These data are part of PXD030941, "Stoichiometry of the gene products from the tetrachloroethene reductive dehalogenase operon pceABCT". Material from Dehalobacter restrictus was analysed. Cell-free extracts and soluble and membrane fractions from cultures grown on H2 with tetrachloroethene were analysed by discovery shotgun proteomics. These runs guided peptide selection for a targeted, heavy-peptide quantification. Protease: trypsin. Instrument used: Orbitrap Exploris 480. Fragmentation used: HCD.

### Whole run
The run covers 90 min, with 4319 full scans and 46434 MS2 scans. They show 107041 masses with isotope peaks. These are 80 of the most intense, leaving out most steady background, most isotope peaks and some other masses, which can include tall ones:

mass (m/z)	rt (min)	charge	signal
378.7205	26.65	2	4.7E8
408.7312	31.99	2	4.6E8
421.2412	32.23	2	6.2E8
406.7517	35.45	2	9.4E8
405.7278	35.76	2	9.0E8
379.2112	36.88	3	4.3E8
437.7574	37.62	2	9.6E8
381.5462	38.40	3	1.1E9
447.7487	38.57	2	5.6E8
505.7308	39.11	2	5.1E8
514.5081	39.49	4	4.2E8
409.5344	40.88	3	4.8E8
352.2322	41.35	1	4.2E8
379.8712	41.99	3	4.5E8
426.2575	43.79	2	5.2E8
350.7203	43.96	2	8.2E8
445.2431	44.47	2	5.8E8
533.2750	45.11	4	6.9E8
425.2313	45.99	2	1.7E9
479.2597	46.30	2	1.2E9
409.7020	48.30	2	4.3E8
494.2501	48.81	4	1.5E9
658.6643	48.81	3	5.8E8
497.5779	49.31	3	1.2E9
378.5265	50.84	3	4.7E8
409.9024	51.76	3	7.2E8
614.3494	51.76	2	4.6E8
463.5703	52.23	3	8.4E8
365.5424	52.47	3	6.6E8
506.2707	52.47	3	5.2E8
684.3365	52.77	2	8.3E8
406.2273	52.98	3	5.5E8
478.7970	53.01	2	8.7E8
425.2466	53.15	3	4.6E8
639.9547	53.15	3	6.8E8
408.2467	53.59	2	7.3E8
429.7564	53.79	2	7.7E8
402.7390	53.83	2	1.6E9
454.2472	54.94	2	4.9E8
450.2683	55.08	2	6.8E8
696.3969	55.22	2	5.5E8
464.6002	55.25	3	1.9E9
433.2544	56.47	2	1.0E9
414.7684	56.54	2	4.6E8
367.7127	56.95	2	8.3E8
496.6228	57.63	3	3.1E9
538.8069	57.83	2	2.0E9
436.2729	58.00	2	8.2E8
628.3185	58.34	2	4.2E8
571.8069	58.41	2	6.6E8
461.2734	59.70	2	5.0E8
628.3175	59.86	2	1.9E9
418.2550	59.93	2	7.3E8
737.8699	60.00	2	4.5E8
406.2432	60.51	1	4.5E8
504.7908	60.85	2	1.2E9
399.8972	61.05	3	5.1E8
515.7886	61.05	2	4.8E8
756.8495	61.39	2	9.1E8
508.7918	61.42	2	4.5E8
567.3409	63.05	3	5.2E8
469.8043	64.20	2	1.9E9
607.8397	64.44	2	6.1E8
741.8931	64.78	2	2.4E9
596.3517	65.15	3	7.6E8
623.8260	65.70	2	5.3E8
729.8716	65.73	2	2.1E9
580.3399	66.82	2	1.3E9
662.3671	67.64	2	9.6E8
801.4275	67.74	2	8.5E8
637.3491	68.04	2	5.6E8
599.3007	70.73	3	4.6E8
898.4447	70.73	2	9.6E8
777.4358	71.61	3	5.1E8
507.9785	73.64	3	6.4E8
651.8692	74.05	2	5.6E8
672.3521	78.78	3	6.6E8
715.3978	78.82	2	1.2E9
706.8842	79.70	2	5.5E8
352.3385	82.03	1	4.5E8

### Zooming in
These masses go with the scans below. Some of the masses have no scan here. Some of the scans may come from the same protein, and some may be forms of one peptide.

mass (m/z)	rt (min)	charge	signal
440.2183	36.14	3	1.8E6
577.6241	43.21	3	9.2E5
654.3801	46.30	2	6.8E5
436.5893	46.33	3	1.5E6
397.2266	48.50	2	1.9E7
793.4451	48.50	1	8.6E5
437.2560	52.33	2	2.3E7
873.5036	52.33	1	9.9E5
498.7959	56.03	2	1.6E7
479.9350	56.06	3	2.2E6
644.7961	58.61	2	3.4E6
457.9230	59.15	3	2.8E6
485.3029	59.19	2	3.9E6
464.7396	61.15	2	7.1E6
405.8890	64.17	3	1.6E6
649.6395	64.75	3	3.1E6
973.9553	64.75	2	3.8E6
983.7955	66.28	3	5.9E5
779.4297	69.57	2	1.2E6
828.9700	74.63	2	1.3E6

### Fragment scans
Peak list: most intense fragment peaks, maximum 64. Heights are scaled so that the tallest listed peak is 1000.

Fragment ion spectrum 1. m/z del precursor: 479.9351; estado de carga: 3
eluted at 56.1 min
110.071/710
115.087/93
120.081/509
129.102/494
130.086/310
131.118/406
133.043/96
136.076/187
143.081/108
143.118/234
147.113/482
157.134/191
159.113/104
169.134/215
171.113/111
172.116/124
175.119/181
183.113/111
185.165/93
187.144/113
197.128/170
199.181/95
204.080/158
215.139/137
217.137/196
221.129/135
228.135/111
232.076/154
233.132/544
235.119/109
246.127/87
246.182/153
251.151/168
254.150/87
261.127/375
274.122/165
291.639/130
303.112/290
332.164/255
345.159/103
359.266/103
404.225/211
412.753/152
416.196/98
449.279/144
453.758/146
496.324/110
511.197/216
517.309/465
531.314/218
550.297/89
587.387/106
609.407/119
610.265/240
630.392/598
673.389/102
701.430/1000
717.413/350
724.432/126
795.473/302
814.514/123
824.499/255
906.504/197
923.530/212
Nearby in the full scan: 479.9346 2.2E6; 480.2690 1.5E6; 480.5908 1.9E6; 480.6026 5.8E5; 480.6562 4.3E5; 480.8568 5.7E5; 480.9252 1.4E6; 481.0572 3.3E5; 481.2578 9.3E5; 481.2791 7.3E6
Proposed peptide: LC[+57.0215]AAVQADLHLVK - 0.99
Assigned peaks:
ion	m/z
immonium H	110.071
y1-H2O	129.102
y1-NH3	130.086
immonium C(cam)	133.043
y1	147.113
a2	246.127
y2	246.182
b2	274.122
int. C[+57.0215]AA	303.112
b3	345.159
y3	359.266
b4	416.196
y8-NH3++	453.758
y4	496.324
y5	609.407
y6	724.432
y7	795.473
y8-NH3	906.504
y8	923.530

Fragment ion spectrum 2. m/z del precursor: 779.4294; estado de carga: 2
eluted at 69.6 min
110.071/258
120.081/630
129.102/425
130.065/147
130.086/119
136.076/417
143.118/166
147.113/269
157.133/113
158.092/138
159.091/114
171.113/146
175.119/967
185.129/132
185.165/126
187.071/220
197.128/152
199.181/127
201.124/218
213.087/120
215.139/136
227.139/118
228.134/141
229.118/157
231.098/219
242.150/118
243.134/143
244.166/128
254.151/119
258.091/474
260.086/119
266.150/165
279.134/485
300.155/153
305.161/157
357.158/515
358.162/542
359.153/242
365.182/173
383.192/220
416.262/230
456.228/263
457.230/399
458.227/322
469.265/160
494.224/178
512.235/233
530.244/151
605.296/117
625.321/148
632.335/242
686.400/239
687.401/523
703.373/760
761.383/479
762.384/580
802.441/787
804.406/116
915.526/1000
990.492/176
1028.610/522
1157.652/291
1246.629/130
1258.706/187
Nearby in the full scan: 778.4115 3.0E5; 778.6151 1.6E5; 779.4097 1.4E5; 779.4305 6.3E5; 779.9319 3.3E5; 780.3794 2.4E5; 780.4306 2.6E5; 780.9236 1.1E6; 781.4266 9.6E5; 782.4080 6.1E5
Proposed peptide: EGLTEILVATDVAAR - 0.99
Assigned peaks:
ion	m/z
y1-NH3	158.092
y1	175.119
b2	187.071
int. VAA	242.150
b3	300.155
b4-H2O	383.192
y4	416.262
b5-H2O	512.235
b5	530.244
b6-H2O	625.321
y6	632.335
y13++	686.400
y7	703.373
y8	802.441
y9	915.526
y10	1028.610
y11	1157.652
y12	1258.706

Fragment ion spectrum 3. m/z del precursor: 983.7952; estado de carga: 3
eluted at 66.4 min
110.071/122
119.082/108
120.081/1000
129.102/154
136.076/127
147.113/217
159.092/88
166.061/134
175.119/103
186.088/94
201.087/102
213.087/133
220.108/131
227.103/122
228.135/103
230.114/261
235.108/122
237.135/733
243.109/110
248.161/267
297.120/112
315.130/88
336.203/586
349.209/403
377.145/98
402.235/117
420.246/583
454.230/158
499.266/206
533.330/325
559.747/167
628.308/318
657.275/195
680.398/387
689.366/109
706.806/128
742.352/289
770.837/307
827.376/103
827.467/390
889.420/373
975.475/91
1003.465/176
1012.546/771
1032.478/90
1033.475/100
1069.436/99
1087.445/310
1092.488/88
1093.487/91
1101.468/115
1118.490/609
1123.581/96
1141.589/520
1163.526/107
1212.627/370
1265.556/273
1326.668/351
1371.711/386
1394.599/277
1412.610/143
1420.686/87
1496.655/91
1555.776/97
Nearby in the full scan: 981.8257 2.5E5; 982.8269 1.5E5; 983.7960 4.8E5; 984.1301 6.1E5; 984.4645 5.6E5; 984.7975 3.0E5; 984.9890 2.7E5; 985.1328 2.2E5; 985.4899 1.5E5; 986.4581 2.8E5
Proposed peptide: VHVYENFNDFETQNAEGQFFLATTK - 0.99
Assigned peaks:
ion	m/z
immonium H	110.071
immonium F	120.081
y1-H2O	129.102
immonium Y	136.076
y1	147.113
int. NA	186.088
int. AE	201.087
int. TQ	230.114
b2	237.135
int. QN	243.109
y2	248.161
int. NAE-H2O	297.120
int. NAE	315.130
b3	336.203
y3	349.209
int. FND	377.145
y4-H2O	402.235
y4	420.246
b4	499.266
y5	533.330
b9++	559.747
b5	628.308
y6	680.398
b6	742.352
y7	827.467
b7	889.420
a8	975.475
b8	1003.465
y9	1012.546
b9-NH3	1101.468
b9	1118.490
y10-H2O	1123.581
y10	1141.589
y11	1212.627
b10	1265.556
y12	1326.668
b11	1394.599
y14	1555.776

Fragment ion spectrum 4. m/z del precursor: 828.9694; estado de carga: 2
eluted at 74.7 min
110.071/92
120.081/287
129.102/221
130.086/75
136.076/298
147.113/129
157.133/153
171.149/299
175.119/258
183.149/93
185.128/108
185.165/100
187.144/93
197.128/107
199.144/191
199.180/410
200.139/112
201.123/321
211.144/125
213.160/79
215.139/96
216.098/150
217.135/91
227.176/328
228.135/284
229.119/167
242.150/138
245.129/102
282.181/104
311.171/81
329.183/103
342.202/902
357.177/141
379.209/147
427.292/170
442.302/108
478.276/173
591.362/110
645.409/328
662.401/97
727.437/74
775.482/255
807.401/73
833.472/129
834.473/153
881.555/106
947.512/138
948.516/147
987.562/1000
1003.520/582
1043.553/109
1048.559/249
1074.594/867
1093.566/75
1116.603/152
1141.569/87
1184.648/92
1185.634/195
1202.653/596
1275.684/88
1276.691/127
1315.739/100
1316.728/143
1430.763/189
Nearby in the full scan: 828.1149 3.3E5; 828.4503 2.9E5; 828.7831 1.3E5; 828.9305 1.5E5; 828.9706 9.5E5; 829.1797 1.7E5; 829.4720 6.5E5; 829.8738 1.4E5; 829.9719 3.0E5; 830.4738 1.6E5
Proposed peptide: LLDIQSPDLAIVFGR - 0.99
Assigned peaks:
ion	m/z
immonium F	120.081
int. LA-CO	157.133
y1	175.119
int. LA	185.128
int. IV-CO	185.165
a2	199.180
int. LD-CO	201.123
int. IV	213.160
int. QS	216.098
b2	227.176
int. LD	229.119
int. IQ	242.150
int. IQS-H2O	311.171
int. IQS	329.183
b3	342.202
int. DIQ	357.177
y3	379.209
y4	478.276
y5	591.362
y6	662.401
y7	775.482
y9	987.562
b10-H2O	1048.559
y10	1074.594
y11-H2O	1184.648
y11-NH3	1185.634
y11	1202.653
y12	1315.739
y13	1430.763

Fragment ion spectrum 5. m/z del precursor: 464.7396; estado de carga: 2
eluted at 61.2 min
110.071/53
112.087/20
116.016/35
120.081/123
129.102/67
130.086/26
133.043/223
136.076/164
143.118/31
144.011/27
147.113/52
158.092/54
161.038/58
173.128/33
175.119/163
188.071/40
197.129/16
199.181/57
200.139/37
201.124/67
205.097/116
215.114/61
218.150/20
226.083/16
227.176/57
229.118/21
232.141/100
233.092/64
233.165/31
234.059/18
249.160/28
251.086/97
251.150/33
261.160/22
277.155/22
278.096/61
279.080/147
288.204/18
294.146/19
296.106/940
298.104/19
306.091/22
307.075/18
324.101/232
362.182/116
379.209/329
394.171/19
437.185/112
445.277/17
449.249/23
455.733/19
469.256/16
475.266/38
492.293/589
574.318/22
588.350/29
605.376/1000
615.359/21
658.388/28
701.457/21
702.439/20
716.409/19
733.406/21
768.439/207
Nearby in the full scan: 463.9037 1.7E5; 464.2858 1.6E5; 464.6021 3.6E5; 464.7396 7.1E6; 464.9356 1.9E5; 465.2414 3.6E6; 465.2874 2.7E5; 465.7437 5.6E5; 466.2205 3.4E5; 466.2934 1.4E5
Proposed peptide: C[+57.0215]YLLFGR - 0.99
Assigned peaks:
ion	m/z
immonium R-NH3	112.087
immonium F	120.081
a1	133.043
immonium Y	136.076
y1-NH3	158.092
y1	175.119
int. LL-CO	199.181
int. FG	205.097
y2-NH3	215.114
int. LL	227.176
y2	232.141
int. LF-CO	233.165
int. YL-CO	249.160
int. LF	261.160
int. YL	277.155
a2	296.106
b2-H2O	306.091
b2	324.101
y3-NH3	362.182
y3	379.209
b3	437.185
prec-H2O++	455.733
y4-NH3	475.266
y4	492.293
y5-NH3	588.350
y5	605.376
y6	768.439

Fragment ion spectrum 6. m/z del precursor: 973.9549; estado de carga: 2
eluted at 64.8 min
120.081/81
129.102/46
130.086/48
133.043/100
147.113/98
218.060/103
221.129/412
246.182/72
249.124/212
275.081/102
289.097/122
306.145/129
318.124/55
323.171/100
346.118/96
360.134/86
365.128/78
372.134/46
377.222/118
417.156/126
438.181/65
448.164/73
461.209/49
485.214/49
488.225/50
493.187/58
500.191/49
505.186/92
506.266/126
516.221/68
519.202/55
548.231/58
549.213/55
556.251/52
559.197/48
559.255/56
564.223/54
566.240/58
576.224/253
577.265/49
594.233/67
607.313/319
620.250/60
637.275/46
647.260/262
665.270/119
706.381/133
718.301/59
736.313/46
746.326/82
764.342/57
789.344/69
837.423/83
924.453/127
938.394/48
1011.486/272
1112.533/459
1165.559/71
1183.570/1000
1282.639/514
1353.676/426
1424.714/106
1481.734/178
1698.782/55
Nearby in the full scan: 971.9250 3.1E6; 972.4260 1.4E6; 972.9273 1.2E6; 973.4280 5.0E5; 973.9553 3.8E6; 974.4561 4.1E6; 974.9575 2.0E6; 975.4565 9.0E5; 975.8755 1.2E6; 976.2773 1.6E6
Proposed peptide: TFGC[+57.0215]GAAVATSSMVTEMVK - 0.99
Assigned peaks:
ion	m/z
immonium F	120.081
y1-H2O	129.102
y1-NH3	130.086
immonium C(cam)	133.043
y1	147.113
int. GC[+57.0215]	218.060
a2	221.129
y2	246.182
b2	249.124
int. GC[+57.0215]G	275.081
int. C[+57.0215]GA	289.097
b3	306.145
int. GC[+57.0215]GA	346.118
int. C[+57.0215]GAA	360.134
int. FGC[+57.0215]	365.128
y3	377.222
b4-H2O	448.164
int. MVTE	461.209
b5-H2O	505.186
y4	506.266
a6	566.240
b6-H2O	576.224
b6	594.233
y5	607.313
a7	637.275
b7-H2O	647.260
b7	665.270
y6	706.381
b8-H2O	746.326
b8	764.342
y7	837.423
y8	924.453
y9	1011.486
y10	1112.533
y11-H2O	1165.559
y11	1183.570
y12	1282.639
y13	1353.676
y14	1424.714
y15	1481.734
y17	1698.782

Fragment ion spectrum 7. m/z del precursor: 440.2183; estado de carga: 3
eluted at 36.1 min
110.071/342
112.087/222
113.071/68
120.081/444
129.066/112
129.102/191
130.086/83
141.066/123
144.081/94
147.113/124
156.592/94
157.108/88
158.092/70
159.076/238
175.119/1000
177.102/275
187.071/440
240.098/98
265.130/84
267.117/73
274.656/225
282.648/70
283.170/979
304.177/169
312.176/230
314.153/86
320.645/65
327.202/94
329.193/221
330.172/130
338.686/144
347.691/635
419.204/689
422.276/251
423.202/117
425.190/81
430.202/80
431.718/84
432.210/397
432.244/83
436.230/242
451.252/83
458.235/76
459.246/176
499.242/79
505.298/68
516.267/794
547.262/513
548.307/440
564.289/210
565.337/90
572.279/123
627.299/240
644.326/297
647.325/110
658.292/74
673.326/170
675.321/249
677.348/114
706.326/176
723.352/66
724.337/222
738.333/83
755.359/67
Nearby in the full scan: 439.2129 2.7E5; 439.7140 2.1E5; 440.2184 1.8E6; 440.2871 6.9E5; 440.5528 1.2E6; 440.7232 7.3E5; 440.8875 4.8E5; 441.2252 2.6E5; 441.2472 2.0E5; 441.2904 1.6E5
Proposed peptide: RFDQQQGFHR - 0.99
Assigned peaks:
ion	m/z
immonium H	110.071
immonium R-NH3	112.087
immonium F	120.081
b2-NH3++	144.081
y2++	156.592
y1-H2O	157.108
y1-NH3	158.092
y1	175.119
b4-H2O++	265.130
b2	304.177
y2	312.176
y5-NH3++	314.153
b3	419.204
y3	459.246
y4-NH3	499.242
y4	516.267
b4	547.262
y5-NH3	627.299
y5	644.326
a5	647.325
b5-NH3	658.292
b5	675.321
y6-NH3	755.359
Likely interfering peptide: GFTNEPGR [z=2] - y3 329.193, y4 458.235, y5 572.279, y6 673.326

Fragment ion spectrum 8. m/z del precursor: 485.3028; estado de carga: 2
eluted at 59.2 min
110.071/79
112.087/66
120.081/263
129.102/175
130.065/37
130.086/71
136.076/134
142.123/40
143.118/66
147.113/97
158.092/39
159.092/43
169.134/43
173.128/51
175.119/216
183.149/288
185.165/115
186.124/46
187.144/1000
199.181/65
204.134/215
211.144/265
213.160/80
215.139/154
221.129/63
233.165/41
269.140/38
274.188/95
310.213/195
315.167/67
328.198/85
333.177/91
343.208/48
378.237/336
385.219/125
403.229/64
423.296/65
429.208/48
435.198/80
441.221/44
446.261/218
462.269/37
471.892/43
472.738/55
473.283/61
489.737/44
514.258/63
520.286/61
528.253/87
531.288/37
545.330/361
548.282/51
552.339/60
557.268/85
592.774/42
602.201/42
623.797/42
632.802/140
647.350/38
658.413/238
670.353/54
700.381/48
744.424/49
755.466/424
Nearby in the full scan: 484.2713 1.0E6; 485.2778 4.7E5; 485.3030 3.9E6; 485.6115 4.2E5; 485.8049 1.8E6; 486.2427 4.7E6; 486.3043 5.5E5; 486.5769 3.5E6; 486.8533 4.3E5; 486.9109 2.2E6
Proposed peptide: TIPLVLEGK - 0.99
Assigned peaks:
ion	m/z
y1-H2O	129.102
y1-NH3	130.086
y1	147.113
int. IP-CO	183.149
int. LV-CO	185.165
y2-H2O	186.124
a2	187.144
y2	204.134
int. IP	211.144
int. LV	213.160
b2	215.139
int. PLV	310.213
y3-H2O	315.167
y3	333.177
y7++	378.237
int. IPLV	423.296
y4	446.261
y5	545.330
int. PLVLE	552.339
y6	658.413
y7	755.466

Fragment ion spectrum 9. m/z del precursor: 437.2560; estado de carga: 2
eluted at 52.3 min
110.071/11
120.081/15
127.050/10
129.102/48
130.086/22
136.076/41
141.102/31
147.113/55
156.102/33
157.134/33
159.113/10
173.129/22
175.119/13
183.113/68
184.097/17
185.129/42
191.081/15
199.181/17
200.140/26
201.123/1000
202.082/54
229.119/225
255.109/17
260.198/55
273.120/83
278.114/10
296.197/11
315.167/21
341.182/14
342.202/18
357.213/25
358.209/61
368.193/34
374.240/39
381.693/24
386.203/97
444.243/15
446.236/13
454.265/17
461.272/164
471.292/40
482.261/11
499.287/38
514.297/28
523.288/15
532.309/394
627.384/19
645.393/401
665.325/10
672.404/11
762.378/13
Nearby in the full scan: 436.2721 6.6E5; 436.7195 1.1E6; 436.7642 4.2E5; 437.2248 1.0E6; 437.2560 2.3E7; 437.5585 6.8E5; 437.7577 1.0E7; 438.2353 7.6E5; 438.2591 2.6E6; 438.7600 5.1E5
Proposed peptide: DLLASNIK - 0.98
Assigned peaks:
ion	m/z
y1-H2O	129.102
y1-NH3	130.086
y1	147.113
int. LA-CO	157.134
int. LA	185.129
a2	201.123
int. SN	202.082
b2	229.119
int. ASN-H2O	255.109
y2	260.198
int. ASN	273.120
int. SNI	315.167
b3	342.202
y3-NH3	357.213
y3	374.240
int. LASN	386.203
y4-NH3	444.243
y4	461.272
b5-H2O	482.261
y5-H2O	514.297
y5	532.309
y6-H2O	627.384
y6	645.393

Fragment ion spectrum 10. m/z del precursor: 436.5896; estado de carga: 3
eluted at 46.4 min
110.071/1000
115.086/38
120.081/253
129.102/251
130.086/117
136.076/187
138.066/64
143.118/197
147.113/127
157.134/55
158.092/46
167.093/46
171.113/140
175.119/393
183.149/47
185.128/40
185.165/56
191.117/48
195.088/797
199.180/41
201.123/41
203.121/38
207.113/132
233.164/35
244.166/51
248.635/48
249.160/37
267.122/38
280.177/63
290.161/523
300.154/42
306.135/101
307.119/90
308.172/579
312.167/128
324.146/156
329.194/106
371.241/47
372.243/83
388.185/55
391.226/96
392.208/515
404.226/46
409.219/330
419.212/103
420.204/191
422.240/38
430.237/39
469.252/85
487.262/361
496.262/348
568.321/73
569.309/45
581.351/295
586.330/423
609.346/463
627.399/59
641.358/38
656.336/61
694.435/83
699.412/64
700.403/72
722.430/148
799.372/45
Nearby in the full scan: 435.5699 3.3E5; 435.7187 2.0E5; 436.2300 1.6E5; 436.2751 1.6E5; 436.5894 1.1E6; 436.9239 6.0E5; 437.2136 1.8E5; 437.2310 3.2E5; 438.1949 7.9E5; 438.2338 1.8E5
Proposed peptide: NRPQIIVGTPGR - 0.99
Assigned peaks:
ion	m/z
y1-NH3	158.092
y1	175.119
y4-NH3++	207.113
b4++	248.635
y3-NH3	312.167
y3	329.194
y4	430.237
y5-H2O	469.252
y5	487.262
b4	496.262
y6-H2O	568.321
y6-NH3	569.309
a5	581.351
y6	586.330
b5	609.346
a6	694.435
y7	699.412
b6	722.430

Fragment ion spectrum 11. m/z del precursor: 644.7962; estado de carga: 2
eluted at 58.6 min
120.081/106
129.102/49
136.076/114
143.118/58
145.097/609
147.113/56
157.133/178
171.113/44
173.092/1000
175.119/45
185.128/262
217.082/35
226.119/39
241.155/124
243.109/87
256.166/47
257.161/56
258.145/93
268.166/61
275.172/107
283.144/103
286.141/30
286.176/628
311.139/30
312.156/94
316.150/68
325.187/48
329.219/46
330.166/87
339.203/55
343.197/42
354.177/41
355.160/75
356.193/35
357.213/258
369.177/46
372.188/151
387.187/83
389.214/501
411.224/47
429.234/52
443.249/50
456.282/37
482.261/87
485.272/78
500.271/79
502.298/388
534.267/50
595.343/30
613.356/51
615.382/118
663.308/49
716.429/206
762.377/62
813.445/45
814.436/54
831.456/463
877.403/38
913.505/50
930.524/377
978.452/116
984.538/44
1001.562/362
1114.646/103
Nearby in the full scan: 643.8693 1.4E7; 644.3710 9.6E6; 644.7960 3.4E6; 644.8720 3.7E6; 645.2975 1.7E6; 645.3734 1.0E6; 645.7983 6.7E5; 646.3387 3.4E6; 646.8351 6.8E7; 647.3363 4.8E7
Proposed peptide: FYTDVEFPDR - 0.90
Assigned peaks:
ion	m/z
immonium F	120.081
immonium Y	136.076
y1	175.119
a2	283.144
b2	311.139
y4	534.267
y5	663.308
y6	762.377
y7	877.403
y8	978.452
Likely interfering peptide: TALAVDTIINQK [z=2] - y1 147.113, b2 173.092, y2 275.172, b3 286.176, b4 357.213, y3 389.214, b5 456.282, y4 502.298, y5 615.382, y6 716.429, y7 831.456, y8 930.524, y9 1001.562, y10 1114.646

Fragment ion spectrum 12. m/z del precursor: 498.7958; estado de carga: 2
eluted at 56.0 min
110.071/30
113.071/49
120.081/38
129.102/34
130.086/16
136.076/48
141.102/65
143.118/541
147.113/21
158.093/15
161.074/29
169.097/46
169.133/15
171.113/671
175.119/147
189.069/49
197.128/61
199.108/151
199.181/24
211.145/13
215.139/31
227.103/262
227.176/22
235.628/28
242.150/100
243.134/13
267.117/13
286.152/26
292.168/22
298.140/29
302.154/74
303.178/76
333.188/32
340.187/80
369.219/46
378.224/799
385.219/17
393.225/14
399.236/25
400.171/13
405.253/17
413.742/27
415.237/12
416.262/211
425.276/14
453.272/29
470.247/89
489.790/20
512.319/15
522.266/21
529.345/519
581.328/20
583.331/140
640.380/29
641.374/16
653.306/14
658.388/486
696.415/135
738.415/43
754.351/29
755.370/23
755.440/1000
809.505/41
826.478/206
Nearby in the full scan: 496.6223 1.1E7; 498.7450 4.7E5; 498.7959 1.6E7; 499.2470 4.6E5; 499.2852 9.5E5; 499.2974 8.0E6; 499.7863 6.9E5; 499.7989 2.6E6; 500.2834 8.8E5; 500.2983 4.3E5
Proposed peptide: GLAPEILQR - 0.99
Assigned peaks:
ion	m/z
int. AP-CO	141.102
a2	143.118
y1-NH3	158.093
int. AP	169.097
b2	171.113
y1	175.119
int. PE-CO	199.108
int. IL-CO	199.181
int. EI-CO	215.139
int. PE	227.103
int. IL	227.176
b3	242.150
int. EI	243.134
y2-NH3	286.152
int. APE	298.140
y2	303.178
int. PEI	340.187
y6-H2O++	369.219
y6++	378.224
y3-NH3	399.236
y7++	413.742
y3	416.262
int. PEIL	453.272
prec-H2O++	489.790
y4-NH3	512.319
y4	529.345
b6	581.328
y5-H2O	640.380
y5	658.388
y6-NH3	738.415
y6	755.440
y7	826.478

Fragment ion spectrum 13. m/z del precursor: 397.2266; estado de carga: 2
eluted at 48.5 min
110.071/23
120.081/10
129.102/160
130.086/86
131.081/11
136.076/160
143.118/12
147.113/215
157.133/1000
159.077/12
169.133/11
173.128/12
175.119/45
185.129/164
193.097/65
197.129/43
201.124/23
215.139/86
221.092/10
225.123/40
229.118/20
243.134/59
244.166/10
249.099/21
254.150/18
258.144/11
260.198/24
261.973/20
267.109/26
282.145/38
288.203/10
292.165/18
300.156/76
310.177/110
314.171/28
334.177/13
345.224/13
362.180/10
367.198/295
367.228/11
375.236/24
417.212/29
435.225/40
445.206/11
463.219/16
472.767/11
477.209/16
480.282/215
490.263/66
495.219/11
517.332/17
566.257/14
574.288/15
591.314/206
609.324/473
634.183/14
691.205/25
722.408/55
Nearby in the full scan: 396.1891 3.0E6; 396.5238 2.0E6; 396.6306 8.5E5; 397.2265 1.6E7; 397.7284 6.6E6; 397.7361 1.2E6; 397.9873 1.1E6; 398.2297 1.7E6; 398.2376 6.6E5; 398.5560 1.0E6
Proposed peptide: AIEIGYK - 0.95
Assigned peaks:
ion	m/z
y1-H2O	129.102
y1-NH3	130.086
immonium Y	136.076
y1	147.113
a2	157.133
b2	185.129
int. GY-CO	193.097
int. IE-CO	215.139
int. GY	221.092
int. IE-H2O	225.123
int. IE	243.134
int. EIG-H2O	282.145
y2-H2O	292.165
int. EIG	300.156
y2	310.177
b3	314.171
int. IGY	334.177
y3	367.198
int. EIGY	463.219
y4	480.282
y5-H2O	591.314
y5	609.324
y6	722.408
Likely interfering peptide: EHLDAMDSLR [z=3] - y1 175.119, b2 267.109, y2 288.203, y3 375.236, y4 490.263, b4 495.219, b5 566.257

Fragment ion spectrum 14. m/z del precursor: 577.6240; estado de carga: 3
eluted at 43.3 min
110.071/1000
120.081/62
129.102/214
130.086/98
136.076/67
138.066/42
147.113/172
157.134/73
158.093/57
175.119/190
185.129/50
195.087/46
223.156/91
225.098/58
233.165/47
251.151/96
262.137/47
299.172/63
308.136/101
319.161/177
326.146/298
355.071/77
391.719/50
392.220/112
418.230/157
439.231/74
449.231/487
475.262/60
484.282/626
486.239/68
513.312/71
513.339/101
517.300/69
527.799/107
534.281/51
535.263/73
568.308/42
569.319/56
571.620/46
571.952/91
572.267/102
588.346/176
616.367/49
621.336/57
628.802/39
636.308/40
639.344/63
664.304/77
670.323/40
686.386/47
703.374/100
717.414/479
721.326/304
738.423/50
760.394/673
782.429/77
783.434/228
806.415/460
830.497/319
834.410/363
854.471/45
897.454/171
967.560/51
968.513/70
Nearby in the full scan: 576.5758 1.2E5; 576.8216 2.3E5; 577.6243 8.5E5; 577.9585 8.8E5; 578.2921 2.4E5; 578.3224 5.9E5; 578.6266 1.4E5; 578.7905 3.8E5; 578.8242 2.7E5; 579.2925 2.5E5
Proposed peptide: RGYSAEGIHGDLTQAR - 0.99
Assigned peaks:
ion	m/z
immonium H	110.071
immonium Y	136.076
y1-NH3	158.093
y1	175.119
int. HG	195.087
int. IH-CO	223.156
int. IH	251.151
y8++	449.231
y4	475.262
b9++	486.239
y10++	534.281
b5	535.263
prec-H2O+++	571.620
prec-NH3+++	571.952
b11++	572.267
y5	588.346
b12++	628.802
a6	636.308
b6	664.304
b13-H2O++	670.323
y6	703.374
b7	721.326
y7	760.394
a8	806.415
b8	834.410
y8	897.454
Likely interfering peptide: TSHITVVVGDK [z=2] - y1 147.113, y2 262.137, y3 319.161, b3 326.146, y4 418.230, b4 439.231, y5 517.300, y6 616.367, b6 639.344, y7 717.414, y8 830.497, y9 967.560

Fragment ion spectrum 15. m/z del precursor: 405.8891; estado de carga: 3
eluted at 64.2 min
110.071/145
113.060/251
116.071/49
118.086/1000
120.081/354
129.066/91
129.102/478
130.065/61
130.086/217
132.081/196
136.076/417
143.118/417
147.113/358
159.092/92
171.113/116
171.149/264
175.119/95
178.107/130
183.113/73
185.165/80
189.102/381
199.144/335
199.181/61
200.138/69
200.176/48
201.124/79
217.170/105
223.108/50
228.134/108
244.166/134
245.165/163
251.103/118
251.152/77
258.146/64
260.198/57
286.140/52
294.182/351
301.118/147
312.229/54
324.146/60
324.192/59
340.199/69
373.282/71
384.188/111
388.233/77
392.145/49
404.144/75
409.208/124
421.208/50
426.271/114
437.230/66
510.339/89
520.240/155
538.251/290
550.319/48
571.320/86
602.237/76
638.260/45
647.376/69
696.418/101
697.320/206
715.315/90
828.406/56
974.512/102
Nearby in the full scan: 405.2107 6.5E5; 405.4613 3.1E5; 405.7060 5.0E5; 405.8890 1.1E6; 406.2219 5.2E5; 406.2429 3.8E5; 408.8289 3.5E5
Proposed peptide: AGLDYWHLLK - 0.99
Assigned peaks:
ion	m/z
immonium H	110.071
b2	129.066
y1-H2O	129.102
y1-NH3	130.086
immonium Y	136.076
y1	147.113
immonium W	159.092
y2	260.198
int. GLD	286.140
y5-NH3++	340.199
y3	373.282
int. WHL	437.230
y4	510.339
b5	520.240
int. DYWH	602.237
y5	696.418
y7	974.512

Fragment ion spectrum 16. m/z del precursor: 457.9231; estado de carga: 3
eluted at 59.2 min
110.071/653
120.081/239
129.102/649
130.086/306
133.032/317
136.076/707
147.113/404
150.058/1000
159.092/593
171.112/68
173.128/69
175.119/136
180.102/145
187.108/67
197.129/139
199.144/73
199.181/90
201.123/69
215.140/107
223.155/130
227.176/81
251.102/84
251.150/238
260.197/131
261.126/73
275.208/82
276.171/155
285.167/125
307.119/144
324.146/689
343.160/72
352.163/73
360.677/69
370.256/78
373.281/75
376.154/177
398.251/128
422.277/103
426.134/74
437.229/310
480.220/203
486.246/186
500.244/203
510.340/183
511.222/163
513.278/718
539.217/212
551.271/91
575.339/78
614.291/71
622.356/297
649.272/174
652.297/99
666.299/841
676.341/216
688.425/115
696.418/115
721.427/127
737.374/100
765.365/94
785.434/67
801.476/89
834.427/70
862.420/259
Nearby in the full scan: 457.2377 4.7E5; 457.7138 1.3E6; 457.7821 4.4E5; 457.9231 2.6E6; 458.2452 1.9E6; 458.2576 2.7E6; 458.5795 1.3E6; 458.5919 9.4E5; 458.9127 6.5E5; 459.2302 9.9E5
Relative to scan 15, this peptide measures about 156.10 Da heavier. The peaks in common include that scan's y1, y2, y3, y4 and y5. Shifted by that mass: that scan's b2 to 285.167 (b3 here), b5 to 676.341 (b6 here).
Proposed peptide: RAGLDYWHLLK - 0.99
Assigned peaks:
ion	m/z
immonium H	110.071
y1-H2O	129.102
y1-NH3	130.086
immonium Y	136.076
y1	147.113
immonium W	159.092
y2	260.197
b3	285.167
a4	370.256
y3	373.281
b4	398.251
int. WHL	437.229
b8++	500.244
y4	510.340
b5	513.278
b6	676.341
y5	696.418
a7	834.427
b7	862.420
Likely interfering peptide: LM[+15.9949]DYIVAEFKK [z=3] - b2 261.126, y2 275.208, b3 376.154, y3 422.277, b4 539.217, y5 622.356, b5 652.297, y6 721.427

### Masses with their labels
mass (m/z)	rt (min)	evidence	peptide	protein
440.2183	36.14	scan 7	RFDQQQGFHR	ATP-dependent RNA helicase CshA (A0A857DNK0)
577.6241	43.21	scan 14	RGYSAEGIHGDLTQAR	ATP-dependent RNA helicase CshA (A0A857DNK0)
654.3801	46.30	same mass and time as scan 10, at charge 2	NRPQIIVGTPGR	ATP-dependent RNA helicase CshA (A0A857DNK0)
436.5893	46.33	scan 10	NRPQIIVGTPGR	ATP-dependent RNA helicase CshA (A0A857DNK0)
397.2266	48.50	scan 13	AIEIGYK	2-oxoacid:ferredoxin oxidoreductase subunit gamma (A0A857DKZ2)
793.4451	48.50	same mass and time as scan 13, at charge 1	AIEIGYK	2-oxoacid:ferredoxin oxidoreductase subunit gamma (A0A857DKZ2)
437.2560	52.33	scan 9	DLLASNIK	2-oxoacid:ferredoxin oxidoreductase subunit gamma (A0A857DKZ2)
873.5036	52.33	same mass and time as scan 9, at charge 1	DLLASNIK	2-oxoacid:ferredoxin oxidoreductase subunit gamma (A0A857DKZ2)
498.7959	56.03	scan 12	GLAPEILQR	Putative tRNA (cytidine(34)-2'-O)-methyltransferase (A0A857DM93)
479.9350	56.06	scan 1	LC[+57.0215]AAVQADLHLVK	Putative tRNA (cytidine(34)-2'-O)-methyltransferase (A0A857DM93)
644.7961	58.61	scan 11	FYTDVEFPDR	Putative tRNA (cytidine(34)-2'-O)-methyltransferase (A0A857DM93)
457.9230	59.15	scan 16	RAGLDYWHLLK	Putative tRNA (cytidine(34)-2'-O)-methyltransferase (A0A857DM93)
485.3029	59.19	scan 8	TIPLVLEGK	ATP-dependent RNA helicase CshA (A0A857DNK0)
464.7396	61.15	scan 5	C[+57.0215]YLLFGR	Putative tRNA (cytidine(34)-2'-O)-methyltransferase (A0A857DM93)
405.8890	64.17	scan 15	AGLDYWHLLK	Putative tRNA (cytidine(34)-2'-O)-methyltransferase (A0A857DM93)
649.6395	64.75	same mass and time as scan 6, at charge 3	TFGC[+57.0215]GAAVATSSMVTEMVK	-
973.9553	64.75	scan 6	TFGC[+57.0215]GAAVATSSMVTEMVK	-
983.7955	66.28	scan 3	VHVYENFNDFETQNAEGQFFLATTK	Putative tRNA (cytidine(34)-2'-O)-methyltransferase (A0A857DM93)
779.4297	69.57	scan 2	EGLTEILVATDVAAR	ATP-dependent RNA helicase CshA (A0A857DNK0)
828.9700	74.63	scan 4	LLDIQSPDLAIVFGR	ATP-dependent RNA helicase CshA (A0A857DNK0)

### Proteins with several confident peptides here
- Scans 1, 3, 5, 11, 12, 15 and 16: 7 peptides of Putative tRNA (cytidine(34)-2'-O)-methyltransferase (GQ588_09290, A0A857DM93). These scans cover residues 26-38, 51-86, 90-106 and 110-118 of its 158 residues.
- Scans 2, 4, 7, 8, 10 and 14: 6 peptides of ATP-dependent RNA helicase CshA (GQ588_13630, A0A857DNK0). These scans cover residues 32-40, 119-130, 234-248, 263-278, 288-302 and 446-455 of its 471 residues.
- Scans 9 and 13: 2 peptides of 2-oxoacid:ferredoxin oxidoreductase subunit gamma (GQ588_09195, A0A857DKZ2). These scans cover residues 163-177 of its 179 residues.